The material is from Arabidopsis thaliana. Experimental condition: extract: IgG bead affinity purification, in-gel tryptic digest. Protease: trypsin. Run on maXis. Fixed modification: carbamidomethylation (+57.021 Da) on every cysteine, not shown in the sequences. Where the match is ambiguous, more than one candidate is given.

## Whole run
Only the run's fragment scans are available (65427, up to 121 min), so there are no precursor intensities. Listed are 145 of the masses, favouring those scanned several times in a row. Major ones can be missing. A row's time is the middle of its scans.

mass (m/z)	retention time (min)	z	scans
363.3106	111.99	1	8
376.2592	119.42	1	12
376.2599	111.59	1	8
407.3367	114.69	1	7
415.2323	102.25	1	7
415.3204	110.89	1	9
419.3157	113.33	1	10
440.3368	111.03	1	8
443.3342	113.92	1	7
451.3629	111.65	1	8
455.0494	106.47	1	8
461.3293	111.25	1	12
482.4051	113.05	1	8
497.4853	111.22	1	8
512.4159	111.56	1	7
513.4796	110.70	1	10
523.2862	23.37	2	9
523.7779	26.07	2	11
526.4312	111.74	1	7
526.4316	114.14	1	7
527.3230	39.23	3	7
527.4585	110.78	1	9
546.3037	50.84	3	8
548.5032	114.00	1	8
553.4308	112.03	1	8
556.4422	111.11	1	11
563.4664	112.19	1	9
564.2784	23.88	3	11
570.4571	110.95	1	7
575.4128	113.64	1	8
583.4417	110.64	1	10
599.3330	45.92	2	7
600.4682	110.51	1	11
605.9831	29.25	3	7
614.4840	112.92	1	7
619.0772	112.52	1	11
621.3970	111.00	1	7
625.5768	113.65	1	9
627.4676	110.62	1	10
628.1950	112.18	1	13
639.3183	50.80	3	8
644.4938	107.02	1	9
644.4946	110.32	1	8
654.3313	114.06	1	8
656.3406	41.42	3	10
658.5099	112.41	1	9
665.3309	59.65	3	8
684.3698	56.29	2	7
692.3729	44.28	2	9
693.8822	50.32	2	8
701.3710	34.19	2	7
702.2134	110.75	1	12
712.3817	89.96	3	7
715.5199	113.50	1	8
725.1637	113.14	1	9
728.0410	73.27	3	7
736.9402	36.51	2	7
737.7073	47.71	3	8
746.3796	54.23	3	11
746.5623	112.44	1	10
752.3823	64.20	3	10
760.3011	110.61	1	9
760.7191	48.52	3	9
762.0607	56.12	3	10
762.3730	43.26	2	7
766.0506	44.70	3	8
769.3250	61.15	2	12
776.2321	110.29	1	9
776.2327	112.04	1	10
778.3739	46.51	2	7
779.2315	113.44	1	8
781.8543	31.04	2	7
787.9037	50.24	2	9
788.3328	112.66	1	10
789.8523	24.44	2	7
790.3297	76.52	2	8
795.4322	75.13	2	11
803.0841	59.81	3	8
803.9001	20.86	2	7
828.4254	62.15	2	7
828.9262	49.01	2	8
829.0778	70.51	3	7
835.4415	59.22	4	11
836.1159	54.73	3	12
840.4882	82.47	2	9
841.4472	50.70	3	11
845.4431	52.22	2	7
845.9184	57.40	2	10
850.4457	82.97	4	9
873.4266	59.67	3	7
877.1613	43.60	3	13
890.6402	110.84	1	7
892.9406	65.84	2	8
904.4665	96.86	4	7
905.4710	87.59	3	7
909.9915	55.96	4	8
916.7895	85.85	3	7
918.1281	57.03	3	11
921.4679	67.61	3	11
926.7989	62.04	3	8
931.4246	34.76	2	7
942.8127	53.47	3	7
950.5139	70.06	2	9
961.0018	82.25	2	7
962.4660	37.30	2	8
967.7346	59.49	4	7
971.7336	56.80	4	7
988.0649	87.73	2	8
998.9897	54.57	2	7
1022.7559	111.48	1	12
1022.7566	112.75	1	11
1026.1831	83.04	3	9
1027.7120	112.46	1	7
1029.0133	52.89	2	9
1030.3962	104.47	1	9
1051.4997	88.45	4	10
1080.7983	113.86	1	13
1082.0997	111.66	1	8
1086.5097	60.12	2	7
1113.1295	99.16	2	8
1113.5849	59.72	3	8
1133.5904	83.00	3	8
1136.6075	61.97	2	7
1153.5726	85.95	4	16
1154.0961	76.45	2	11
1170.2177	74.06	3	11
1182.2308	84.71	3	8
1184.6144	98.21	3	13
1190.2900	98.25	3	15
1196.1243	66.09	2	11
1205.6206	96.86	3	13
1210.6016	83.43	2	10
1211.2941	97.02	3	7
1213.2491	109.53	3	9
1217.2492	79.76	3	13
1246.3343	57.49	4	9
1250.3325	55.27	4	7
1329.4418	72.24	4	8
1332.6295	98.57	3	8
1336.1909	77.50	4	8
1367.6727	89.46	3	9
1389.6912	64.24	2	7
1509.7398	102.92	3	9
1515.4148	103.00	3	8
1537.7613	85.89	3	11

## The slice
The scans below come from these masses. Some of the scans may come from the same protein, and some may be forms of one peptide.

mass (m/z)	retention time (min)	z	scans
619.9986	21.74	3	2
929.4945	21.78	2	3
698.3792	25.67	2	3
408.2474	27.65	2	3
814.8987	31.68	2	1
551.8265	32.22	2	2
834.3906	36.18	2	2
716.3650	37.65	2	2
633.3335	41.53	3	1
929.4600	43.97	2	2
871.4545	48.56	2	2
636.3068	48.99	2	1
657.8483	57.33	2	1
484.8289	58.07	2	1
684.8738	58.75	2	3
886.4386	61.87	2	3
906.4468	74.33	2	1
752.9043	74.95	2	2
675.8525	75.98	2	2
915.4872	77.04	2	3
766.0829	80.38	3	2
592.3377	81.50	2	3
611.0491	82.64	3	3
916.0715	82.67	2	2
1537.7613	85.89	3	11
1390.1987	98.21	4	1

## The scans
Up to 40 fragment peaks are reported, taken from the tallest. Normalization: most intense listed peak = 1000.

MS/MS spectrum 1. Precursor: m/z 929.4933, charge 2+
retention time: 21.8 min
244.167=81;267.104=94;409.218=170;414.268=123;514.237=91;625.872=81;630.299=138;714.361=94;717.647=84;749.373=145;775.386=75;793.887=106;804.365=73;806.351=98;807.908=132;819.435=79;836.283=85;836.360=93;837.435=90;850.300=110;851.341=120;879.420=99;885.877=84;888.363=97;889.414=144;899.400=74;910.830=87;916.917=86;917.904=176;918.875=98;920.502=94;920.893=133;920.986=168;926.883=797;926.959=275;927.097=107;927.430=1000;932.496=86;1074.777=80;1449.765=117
Potential peptides:
1. AIHSPHATTQEVATAVPK	90%
Fragment ions: 244.167 y2+; 414.268 y4+; 1449.765 y14+; 837.435 y16++; 409.218 b4+; 714.361 b7+; 807.908 b16++; 749.373 b15-H2O++; 920.502 p-H2O++; 920.986 p-NH3++

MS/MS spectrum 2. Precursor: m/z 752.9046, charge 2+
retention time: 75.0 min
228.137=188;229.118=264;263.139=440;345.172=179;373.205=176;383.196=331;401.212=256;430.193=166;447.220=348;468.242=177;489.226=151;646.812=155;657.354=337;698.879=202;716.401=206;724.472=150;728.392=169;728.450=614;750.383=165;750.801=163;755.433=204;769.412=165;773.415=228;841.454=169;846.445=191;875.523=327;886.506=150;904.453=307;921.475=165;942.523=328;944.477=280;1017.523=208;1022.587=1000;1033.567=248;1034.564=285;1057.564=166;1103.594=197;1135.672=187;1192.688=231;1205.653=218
Potential peptides:
1. DLATAFLNVLGNEK	99%
Fragment ions: 447.220 y4+; 773.415 y7+; 886.506 y8+; 1033.567 y9+; 1205.653 y11+; 229.118 b2+; 430.193 y4-NH3+; 383.196 b4-H2O+; 1034.564 y9+ iso1

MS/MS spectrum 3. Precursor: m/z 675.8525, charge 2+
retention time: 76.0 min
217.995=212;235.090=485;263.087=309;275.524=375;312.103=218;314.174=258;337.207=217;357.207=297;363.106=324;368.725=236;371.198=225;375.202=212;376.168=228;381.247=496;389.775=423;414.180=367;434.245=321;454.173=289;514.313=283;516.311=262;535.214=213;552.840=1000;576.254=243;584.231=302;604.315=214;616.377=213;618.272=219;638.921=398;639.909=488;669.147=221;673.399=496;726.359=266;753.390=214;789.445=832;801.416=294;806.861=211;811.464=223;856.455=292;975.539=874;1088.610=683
Potential peptides:
1. MMIWELLGVMK	90%
Fragment ions: 434.245 y4+; 789.445 y7+; 975.539 y8+; 1088.610 y9+; 263.087 b2+; 376.168 b3+; 235.090 a2+

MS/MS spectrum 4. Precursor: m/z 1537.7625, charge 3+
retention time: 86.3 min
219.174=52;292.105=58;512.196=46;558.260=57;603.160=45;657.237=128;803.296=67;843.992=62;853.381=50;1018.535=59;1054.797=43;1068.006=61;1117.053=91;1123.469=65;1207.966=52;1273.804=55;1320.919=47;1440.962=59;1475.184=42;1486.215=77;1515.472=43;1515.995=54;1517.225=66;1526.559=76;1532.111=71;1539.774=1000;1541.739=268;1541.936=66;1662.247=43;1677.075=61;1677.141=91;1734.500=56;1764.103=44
Potential peptides: none found

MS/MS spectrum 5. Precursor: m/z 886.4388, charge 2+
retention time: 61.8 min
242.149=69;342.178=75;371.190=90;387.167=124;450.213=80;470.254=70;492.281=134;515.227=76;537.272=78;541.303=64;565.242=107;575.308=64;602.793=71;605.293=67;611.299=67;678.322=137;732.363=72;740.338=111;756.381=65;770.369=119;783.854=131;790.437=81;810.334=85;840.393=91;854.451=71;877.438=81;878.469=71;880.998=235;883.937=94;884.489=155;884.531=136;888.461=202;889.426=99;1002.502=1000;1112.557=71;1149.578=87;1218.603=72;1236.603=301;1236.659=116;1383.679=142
Potential peptides:
1. ITSSFSFPQVLDMGSR	90%
Fragment ions: 450.213 y4+; 565.242 y5+; 678.322 y6+; 1002.502 y9+; 1149.578 y10+; 1236.603 y11+; 1383.679 y12+; 770.369 b7+; 1218.603 y11-H2O+; 371.190 b4-H2O+; 605.293 b6-H2O+; 877.438 p-H2O++

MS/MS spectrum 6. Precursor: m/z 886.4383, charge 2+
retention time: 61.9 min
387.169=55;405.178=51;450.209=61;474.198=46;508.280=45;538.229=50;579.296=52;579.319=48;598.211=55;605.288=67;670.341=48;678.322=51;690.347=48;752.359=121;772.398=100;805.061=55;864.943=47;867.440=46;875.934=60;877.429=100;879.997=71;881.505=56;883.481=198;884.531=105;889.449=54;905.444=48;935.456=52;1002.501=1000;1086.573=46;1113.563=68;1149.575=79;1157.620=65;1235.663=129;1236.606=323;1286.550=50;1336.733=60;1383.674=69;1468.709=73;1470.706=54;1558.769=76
Same precursor as scan 5 and at about the same time. Recurring here: that scan's y4+, y6+, y9+, y10+, y11+ and y12+.
Potential peptides:
1. ITSSFSFPQVLDMGSR	99%
Fragment ions: 450.209 y4+; 678.322 y6+; 905.444 y8+; 1002.501 y9+; 1149.575 y10+; 1236.606 y11+; 1383.674 y12+; 1470.706 y13+; 867.440 b8+; 605.288 b6-H2O+; 752.359 b7-H2O+; 877.429 p-H2O++

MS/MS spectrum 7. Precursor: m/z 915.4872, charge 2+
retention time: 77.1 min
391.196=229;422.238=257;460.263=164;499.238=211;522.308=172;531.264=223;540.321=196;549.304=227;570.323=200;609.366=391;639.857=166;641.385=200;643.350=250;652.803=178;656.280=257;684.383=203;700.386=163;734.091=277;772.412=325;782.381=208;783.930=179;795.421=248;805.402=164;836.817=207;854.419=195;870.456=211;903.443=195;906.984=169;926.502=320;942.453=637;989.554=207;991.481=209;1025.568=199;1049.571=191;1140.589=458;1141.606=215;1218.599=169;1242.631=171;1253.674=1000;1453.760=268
Potential peptides:
1. YLNSVLDVYELVFQK	90%
Fragment ions: 422.238 y3+; 926.502 y7+; 1025.568 y8+; 1140.589 y9+; 1253.674 y10+; 391.196 b3+; 805.402 b7+

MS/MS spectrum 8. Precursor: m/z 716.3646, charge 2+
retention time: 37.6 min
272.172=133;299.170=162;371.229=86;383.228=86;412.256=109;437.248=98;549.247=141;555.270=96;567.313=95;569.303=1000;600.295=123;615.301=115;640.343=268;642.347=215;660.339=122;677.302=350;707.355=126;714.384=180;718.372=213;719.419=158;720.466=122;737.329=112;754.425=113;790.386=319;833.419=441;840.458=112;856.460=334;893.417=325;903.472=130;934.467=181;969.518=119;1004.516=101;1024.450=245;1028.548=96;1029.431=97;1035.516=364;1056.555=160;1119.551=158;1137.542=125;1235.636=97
Potential peptides:
1. IAQDTLIQMNER	99%
Fragment ions: 549.247 y4+; 677.302 y5+; 790.386 y6+; 903.472 y7+; 1004.516 y8+; 1119.551 y9+; 642.347 b6+; 615.301 y10-H2O++; 707.355 p-H2O++

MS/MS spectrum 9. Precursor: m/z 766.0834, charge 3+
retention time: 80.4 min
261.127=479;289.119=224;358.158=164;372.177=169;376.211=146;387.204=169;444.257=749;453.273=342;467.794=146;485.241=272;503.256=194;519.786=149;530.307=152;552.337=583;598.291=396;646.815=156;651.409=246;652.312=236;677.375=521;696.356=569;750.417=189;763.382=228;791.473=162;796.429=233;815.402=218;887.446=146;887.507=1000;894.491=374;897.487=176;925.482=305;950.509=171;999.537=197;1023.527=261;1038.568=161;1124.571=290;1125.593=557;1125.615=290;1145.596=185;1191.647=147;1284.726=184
Potential peptides:
1. AVLDLFHEIIEEPLFNQLR	90%
Fragment ions: 530.307 y4+; 677.375 y5+; 887.507 y7+; 444.257 y7++; 1145.596 y9+; 796.429 b7+; 925.482 b8+; 1038.568 b9+; 519.786 b9++; 999.537 y8-NH3+; 696.356 b12-H2O++; 897.487 a8+; 372.177 internal IEE

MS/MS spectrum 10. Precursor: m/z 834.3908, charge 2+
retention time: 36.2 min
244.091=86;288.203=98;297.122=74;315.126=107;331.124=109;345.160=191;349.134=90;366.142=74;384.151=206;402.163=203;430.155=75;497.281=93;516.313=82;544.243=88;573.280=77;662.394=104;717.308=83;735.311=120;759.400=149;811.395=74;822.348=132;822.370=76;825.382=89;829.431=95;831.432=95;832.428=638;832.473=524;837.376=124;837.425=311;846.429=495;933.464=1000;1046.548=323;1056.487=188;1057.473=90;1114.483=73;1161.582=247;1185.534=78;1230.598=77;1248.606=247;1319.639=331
Potential peptides:
1. SSSSASDLSSNEDILR	99%
Fragment ions: 288.203 y2+; 516.313 y4+; 759.400 y6+; 846.429 y7+; 933.464 y8+; 1046.548 y9+; 1161.582 y10+; 1248.606 y11+; 1319.639 y12+; 349.134 b4+; 735.311 b8+; 822.348 b9+; 1230.598 y11-H2O+; 244.091 b3-H2O+; 331.124 b4-H2O+; 402.163 b5-H2O+; 717.308 b8-H2O+; 825.382 p-H2O++

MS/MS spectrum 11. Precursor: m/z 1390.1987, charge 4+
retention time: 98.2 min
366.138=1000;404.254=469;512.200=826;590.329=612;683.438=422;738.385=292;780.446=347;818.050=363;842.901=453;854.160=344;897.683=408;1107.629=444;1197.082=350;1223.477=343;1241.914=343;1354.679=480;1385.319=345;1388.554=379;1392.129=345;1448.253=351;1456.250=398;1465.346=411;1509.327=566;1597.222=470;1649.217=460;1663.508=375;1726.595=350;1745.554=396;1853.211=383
Potential peptides: unidentified

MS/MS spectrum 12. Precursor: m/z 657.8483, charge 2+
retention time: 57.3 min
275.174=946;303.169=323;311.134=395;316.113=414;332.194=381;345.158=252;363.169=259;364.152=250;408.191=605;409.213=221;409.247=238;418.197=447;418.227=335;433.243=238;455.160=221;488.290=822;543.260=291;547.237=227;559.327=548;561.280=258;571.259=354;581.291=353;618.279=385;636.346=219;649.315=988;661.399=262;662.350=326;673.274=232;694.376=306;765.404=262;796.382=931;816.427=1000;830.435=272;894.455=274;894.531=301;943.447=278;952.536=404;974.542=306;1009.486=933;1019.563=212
Potential peptides:
1. FSQFFVAPLMK	90%
Fragment ions: 488.290 y4+; 559.327 y5+; 952.536 y8+; 363.169 b3+; 345.158 b3-H2O+

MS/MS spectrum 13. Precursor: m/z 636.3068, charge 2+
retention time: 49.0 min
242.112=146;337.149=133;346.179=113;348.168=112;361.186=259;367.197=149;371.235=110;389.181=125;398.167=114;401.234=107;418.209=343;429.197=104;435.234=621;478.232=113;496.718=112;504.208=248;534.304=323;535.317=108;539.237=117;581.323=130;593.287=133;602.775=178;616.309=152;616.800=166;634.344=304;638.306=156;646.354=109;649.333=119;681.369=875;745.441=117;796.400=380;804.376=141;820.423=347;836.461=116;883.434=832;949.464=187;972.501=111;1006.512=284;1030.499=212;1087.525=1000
Potential peptides:
1. SPGFSDFVPYR	99%
Fragment ions: 435.234 y3+; 534.304 y4+; 681.369 y5+; 796.400 y6+; 883.434 y7+; 1030.499 y8+; 1087.525 y9+; 242.112 b3+; 389.181 b4+; 418.209 y3-NH3+; 361.186 a4+; 504.208 internal PGFSD

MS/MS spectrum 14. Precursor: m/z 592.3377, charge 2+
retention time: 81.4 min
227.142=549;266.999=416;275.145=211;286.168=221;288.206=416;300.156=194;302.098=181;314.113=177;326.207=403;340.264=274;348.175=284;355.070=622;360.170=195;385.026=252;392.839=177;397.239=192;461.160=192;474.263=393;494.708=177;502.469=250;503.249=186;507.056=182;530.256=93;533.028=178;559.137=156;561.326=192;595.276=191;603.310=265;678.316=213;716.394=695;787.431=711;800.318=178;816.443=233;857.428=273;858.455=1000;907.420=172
Potential peptides:
1. [+42.0106]-ALVAALEADLR	99%
Fragment ions: 288.206 y2+; 474.263 y4+; 603.310 y5+; 716.394 y6+; 787.431 y7+; 858.455 y8+; 227.142 b2+; 326.207 b3+; 397.239 b4+; 300.156 internal ADL

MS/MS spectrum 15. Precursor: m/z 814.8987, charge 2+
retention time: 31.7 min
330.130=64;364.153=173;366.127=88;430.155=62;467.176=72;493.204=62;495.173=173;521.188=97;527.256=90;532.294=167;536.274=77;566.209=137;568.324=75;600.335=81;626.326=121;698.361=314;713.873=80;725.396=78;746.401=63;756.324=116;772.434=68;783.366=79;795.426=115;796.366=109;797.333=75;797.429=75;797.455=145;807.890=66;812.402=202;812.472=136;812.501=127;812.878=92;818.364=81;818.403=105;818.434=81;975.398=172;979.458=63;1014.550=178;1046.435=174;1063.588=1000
Potential peptides:
1. SDYEAPIQVVNHEK	99%
Fragment ions: 527.256 y4+; 626.326 y5+; 725.396 y6+; 1063.588 y9+; 532.294 y9++; 713.873 y12++; 366.127 b3+; 495.173 b4+; 566.209 b5+; 467.176 a4+; 364.153 internal YEA

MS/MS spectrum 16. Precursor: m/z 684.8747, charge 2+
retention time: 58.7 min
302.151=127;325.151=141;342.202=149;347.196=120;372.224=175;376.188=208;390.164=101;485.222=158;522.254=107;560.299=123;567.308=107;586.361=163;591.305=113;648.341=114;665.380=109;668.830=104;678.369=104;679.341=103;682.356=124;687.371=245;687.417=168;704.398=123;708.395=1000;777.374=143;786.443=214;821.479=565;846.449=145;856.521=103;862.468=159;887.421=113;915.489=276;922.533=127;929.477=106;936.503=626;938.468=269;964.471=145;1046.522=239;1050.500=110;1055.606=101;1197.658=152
Potential peptides:
1. ATFLDLPLWHR	90%
Fragment ions: 708.395 y5+; 821.479 y6+; 936.503 y7+; 302.151 b3-H2O+; 342.202 internal LDL; 376.188 internal FLD

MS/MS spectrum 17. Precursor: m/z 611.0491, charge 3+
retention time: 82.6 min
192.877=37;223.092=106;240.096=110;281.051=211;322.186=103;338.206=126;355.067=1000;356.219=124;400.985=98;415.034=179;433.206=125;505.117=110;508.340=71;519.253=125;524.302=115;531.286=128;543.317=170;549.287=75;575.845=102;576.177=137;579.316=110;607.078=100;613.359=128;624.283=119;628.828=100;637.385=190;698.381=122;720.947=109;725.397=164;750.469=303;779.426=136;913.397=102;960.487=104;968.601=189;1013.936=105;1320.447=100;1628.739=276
Potential peptides:
1. LIPALIELLLQAPAVEK	60%
Fragment ions: 543.317 y5+; 508.340 b5+; 750.469 b7+; 725.397 y7-NH3+

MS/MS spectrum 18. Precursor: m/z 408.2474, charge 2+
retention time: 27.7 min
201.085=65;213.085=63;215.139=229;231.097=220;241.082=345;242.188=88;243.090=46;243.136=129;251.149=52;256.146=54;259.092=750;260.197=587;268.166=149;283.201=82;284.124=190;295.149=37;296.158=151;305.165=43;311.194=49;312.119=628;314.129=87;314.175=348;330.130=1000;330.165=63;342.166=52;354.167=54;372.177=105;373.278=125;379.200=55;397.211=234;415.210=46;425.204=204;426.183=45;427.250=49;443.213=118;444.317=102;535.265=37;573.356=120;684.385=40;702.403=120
Potential peptides:
1. LEEAIIK	75%
Fragment ions: 260.197 y2+; 373.278 y3+; 444.317 y4+; 573.356 y5+; 702.403 y6+; 243.136 b2+; 372.177 b3+; 443.213 b4+; 242.188 y2-H2O+; 684.385 y6-H2O+; 354.167 b3-H2O+; 425.204 b4-H2O+; 215.139 a2+; 312.119 internal EEA-H2O; 330.130 internal EEA

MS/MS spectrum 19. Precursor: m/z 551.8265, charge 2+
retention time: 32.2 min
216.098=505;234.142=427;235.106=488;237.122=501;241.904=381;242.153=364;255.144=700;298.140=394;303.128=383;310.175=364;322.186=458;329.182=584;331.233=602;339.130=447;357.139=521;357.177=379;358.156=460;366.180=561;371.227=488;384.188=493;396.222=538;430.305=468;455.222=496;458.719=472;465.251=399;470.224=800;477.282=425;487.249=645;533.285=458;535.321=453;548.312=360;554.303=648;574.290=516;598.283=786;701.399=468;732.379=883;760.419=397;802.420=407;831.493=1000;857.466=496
Potential peptides:
1. GTLGSGTVVAIK	90%
Fragment ions: 331.233 y3+; 430.305 y4+; 831.493 y9+; 329.182 b4+; 574.290 b7+; 455.222 b6-H2O+

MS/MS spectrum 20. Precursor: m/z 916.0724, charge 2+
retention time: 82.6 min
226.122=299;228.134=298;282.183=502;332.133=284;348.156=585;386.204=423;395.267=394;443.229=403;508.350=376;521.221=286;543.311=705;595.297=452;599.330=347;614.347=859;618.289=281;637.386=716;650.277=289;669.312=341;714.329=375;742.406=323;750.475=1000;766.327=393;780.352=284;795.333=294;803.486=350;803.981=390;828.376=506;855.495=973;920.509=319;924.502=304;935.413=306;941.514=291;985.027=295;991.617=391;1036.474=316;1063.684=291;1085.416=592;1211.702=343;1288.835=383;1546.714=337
Potential peptides:
1. LIPALIELLLQAPAVEK	90%
Fragment ions: 543.311 y5+; 614.347 y6+; 742.406 y7+; 855.495 y8+; 395.267 b4+; 508.350 b5+; 750.475 b7+; 1288.835 b12+; 282.183 internal IPA

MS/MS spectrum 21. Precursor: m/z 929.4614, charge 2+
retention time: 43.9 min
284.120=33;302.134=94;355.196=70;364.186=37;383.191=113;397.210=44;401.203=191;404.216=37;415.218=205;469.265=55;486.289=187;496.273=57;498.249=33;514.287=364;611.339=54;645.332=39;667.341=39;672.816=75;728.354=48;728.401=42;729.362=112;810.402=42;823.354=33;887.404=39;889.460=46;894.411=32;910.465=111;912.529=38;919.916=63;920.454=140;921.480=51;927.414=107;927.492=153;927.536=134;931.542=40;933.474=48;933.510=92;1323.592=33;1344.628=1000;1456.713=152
Potential peptides:
1. VDSVLPNDEGSEVLEQK	90%
Fragment ions: 404.216 y3+; 889.460 y8+; 1344.628 y12+; 672.816 y12++; 729.362 y13++; 302.134 b3+; 401.203 b4+; 514.287 b5+; 611.339 b6+; 284.120 b3-H2O+; 383.191 b4-H2O+; 496.273 b5-H2O+; 1323.592 b13-H2O+; 486.289 a5+; 920.454 p-H2O++; 415.218 internal DSVL

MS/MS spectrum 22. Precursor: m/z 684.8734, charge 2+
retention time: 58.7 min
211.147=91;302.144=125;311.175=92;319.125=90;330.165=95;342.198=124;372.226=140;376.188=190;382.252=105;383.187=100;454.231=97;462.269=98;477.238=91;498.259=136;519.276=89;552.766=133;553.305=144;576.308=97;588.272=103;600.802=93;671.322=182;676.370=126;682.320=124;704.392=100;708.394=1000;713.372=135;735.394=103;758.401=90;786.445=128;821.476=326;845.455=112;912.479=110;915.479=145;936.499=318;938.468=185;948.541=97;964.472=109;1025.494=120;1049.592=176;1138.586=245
Same precursor as scan 16 and at about the same time. The peaks in common include scan 16's y5+, y6+ and y7+.
Potential peptides:
1. ATFLDLPLWHR	99%
Fragment ions: 498.259 y3+; 708.394 y5+; 821.476 y6+; 936.499 y7+; 1049.592 y8+; 758.401 b7+; 302.144 b3-H2O+; 676.370 p-NH3++; 376.188 internal FLD

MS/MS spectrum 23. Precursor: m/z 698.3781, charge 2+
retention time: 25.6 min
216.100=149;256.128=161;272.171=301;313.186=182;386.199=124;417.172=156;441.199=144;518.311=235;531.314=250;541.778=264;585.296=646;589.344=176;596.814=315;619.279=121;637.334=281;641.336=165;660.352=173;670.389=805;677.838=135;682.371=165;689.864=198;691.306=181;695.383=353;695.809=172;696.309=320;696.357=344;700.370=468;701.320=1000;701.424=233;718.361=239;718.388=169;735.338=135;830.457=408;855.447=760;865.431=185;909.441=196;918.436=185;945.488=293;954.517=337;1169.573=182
Potential peptides:
1. LISHDAVEPSSLK	99%
Fragment ions: 531.314 y5+; 660.352 y6+; 830.457 y8+; 945.488 y9+; 541.778 y10++; 1169.573 y11+; 585.296 y11++; 637.334 b6+; 865.431 b8+; 718.388 b7-H2O+; 689.864 p-NH3++

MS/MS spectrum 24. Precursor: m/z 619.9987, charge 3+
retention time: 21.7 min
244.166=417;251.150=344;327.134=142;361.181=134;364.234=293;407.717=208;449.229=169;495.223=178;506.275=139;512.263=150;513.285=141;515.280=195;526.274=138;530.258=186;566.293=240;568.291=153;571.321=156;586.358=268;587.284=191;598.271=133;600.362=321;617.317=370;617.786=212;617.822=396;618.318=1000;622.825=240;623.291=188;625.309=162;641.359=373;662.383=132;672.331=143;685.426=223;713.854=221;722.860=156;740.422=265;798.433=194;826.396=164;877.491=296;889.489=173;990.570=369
Potential peptides:
1. AIHSPHATTQEVATAVPK	90%
Fragment ions: 244.166 y2+; 586.358 y6+; 685.426 y7+; 506.275 b5+; 587.284 b11++; 672.331 b13++; 722.860 b14++; 513.285 y10-H2O++; 625.309 b6-H2O+; 713.854 b14-H2O++
Likely also present: LHLHVPAGATPK, 2+, precursor 620.86. Ions: 251.150 b2+; 364.234 b3+; 600.362 b5+; 641.359 y7+; 877.491 y9+; 990.570 y10+

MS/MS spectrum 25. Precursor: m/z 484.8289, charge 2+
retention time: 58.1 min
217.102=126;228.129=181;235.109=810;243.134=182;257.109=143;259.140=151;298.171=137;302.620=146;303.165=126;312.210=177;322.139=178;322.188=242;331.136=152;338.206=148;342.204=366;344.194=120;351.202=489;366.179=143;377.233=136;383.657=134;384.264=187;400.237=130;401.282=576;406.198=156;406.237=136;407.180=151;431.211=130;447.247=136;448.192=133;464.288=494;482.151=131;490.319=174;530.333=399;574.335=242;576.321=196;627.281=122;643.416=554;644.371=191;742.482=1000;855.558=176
Potential peptides:
1. ILVLEILR	90%
Fragment ions: 401.282 y3+; 530.333 y4+; 643.416 y5+; 742.482 y6+; 855.558 y7+; 384.264 y3-NH3+; 342.204 internal VLE

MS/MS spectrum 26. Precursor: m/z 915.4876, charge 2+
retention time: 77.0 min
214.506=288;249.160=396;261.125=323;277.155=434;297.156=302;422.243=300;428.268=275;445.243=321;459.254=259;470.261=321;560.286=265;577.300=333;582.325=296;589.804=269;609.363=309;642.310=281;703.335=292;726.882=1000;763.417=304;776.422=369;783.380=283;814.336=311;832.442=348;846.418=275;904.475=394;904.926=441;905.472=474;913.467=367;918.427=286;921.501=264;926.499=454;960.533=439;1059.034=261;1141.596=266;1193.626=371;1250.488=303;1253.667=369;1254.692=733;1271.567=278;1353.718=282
Same precursor as scan 7 and at about the same time. The peaks in common include scan 7's y3+, y7+ and y10+.
Potential peptides:
1. YLNSVLDVYELVFQK	90%
Fragment ions: 422.243 y3+; 926.499 y7+; 1253.667 y10+; 277.155 b2+; 577.300 b5+; 904.475 b8+; 249.160 a2+

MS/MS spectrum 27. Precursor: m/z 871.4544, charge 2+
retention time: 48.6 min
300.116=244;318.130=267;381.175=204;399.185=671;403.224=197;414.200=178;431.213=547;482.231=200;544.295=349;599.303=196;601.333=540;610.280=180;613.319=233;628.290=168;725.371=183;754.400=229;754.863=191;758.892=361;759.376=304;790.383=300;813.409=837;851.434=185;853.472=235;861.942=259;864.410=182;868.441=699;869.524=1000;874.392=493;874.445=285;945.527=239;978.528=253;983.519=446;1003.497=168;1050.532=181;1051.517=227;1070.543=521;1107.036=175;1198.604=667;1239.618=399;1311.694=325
Potential peptides:
1. TSEIIQSLGPDPTLDR	99%
Fragment ions: 403.224 y3+; 601.333 y5+; 813.409 y7+; 983.519 y9+; 1070.543 y10+; 1198.604 y11+; 1311.694 y12+; 318.130 b3+; 431.213 b4+; 544.295 b5+; 759.376 b7+; 300.116 b3-H2O+

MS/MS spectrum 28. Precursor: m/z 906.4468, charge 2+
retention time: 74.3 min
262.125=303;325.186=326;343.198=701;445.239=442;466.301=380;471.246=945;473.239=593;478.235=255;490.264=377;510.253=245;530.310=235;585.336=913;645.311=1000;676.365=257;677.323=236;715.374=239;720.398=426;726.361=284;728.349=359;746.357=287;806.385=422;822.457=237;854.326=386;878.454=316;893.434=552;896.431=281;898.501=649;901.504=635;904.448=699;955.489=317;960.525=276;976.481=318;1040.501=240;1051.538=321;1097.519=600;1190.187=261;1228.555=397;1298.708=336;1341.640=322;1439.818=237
Potential peptides:
1. LIEDLMGFFTPQNMR	99%
Fragment ions: 645.311 y5+; 746.357 y6+; 893.434 y7+; 1040.501 y8+; 1097.519 y9+; 1228.555 y10+; 1341.640 y11+; 471.246 b4+; 715.374 b6+; 728.349 y6-H2O+

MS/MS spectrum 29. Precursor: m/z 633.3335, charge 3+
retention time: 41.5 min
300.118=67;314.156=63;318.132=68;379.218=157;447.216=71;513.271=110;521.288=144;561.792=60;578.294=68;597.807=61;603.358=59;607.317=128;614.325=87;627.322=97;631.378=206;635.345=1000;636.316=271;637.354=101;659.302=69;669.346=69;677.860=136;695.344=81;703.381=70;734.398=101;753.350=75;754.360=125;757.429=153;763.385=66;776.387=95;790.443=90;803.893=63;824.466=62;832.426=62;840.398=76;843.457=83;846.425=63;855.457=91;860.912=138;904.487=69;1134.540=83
Potential peptides:
1. TSEIIQSLGPDPTLDRR	90%
Fragment ions: 757.429 y6+; 379.218 y6++; 677.860 y12++; 734.398 y13++; 855.457 y15++; 318.132 b3+; 561.792 y10-NH3++; 669.346 y12-NH3++; 300.118 b3-H2O+

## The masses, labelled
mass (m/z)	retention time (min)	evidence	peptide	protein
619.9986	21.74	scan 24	AIHSPHATTQEVATAVPK	hypothetical protein (A0A7G2FAW0)
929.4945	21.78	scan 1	AIHSPHATTQEVATAVPK	hypothetical protein (A0A7G2FAW0)
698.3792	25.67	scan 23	LISHDAVEPSSLK	hypothetical protein (A0A7G2FAW0)
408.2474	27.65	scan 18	LEEAIIK (uncertain)	RPN2A (or a close relative), if the peptide is right
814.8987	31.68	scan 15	SDYEAPIQVVNHEK	hypothetical protein (A0A7G2FAW0)
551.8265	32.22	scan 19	GTLGSGTVVAIK	At1g06840
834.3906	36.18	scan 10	SSSSASDLSSNEDILR	hypothetical protein (A0A7G2FAW0)
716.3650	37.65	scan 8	IAQDTLIQMNER	At4g35850
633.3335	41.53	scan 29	TSEIIQSLGPDPTLDRR	UBP26
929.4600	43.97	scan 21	VDSVLPNDEGSEVLEQK	hypothetical protein (A0A7G2FAW0)
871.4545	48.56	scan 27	TSEIIQSLGPDPTLDR	UBP26
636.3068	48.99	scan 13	SPGFSDFVPYR	At1g06840
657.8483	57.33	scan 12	FSQFFVAPLMK	At1g06900
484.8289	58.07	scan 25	ILVLEILR	hypothetical protein (A0A7G2FAW0)
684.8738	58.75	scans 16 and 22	ATFLDLPLWHR	hypothetical protein (A0A7G2FAW0)
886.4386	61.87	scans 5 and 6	ITSSFSFPQVLDMGSR	UBP26
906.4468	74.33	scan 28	LIEDLMGFFTPQNMR	At1g06900
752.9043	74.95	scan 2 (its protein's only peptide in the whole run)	DLATAFLNVLGNEK	CSP41B (rests on one peptide)
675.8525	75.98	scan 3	MMIWELLGVMK	UBP26
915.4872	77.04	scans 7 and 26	YLNSVLDVYELVFQK	hypothetical protein (A0A7G2FAW0)
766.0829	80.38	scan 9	AVLDLFHEIIEEPLFNQLR	At1g06900
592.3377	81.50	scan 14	[+42.0106]-ALVAALEADLR	hypothetical protein (A0A7G2FAW0)
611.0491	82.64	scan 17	LIPALIELLLQAPAVEK (uncertain)	hypothetical protein (A0A7G2FAW0), if the peptide is right
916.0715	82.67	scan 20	LIPALIELLLQAPAVEK	hypothetical protein (A0A7G2FAW0)
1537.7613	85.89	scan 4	unlabelled	-
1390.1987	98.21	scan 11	unlabelled	-

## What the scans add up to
- Scans 1, 7, 10, 14, 15, 16, 20, 21, 22, 23, 24, 25 and 26: 10 peptides of hypothetical protein (AT9943_LOCUS20275, A0A7G2FAW0). These scans cover residues 2-12, 38-53, 77-89, 341-359, 628-645, 958-971, 1145-1159, 1261-1277 and 1299-1315 of its 1664 residues. Scan 17 may belong here too.
- Scans 3, 5, 6, 27 and 29: 4 peptides of Ubiquitin carboxyl-terminal hydrolase 26 (UBP26, Q9SCJ9). These scans cover residues 83-99, 316-331 and 982-992 of its 1067 residues.
- Scans 9, 12 and 28: 3 peptides of Nardilysin-like (At1g06900, F4HNU6). These scans cover residues 186-196, 486-500 and 834-852 of its 1024 residues.
- Scans 13 and 19: 2 peptides of Probable LRR receptor-like serine/threonine-protein kinase At1g06840 (At1g06840, C0LGD7). These scans cover residues 446-456 and 642-653 of its 953 residues.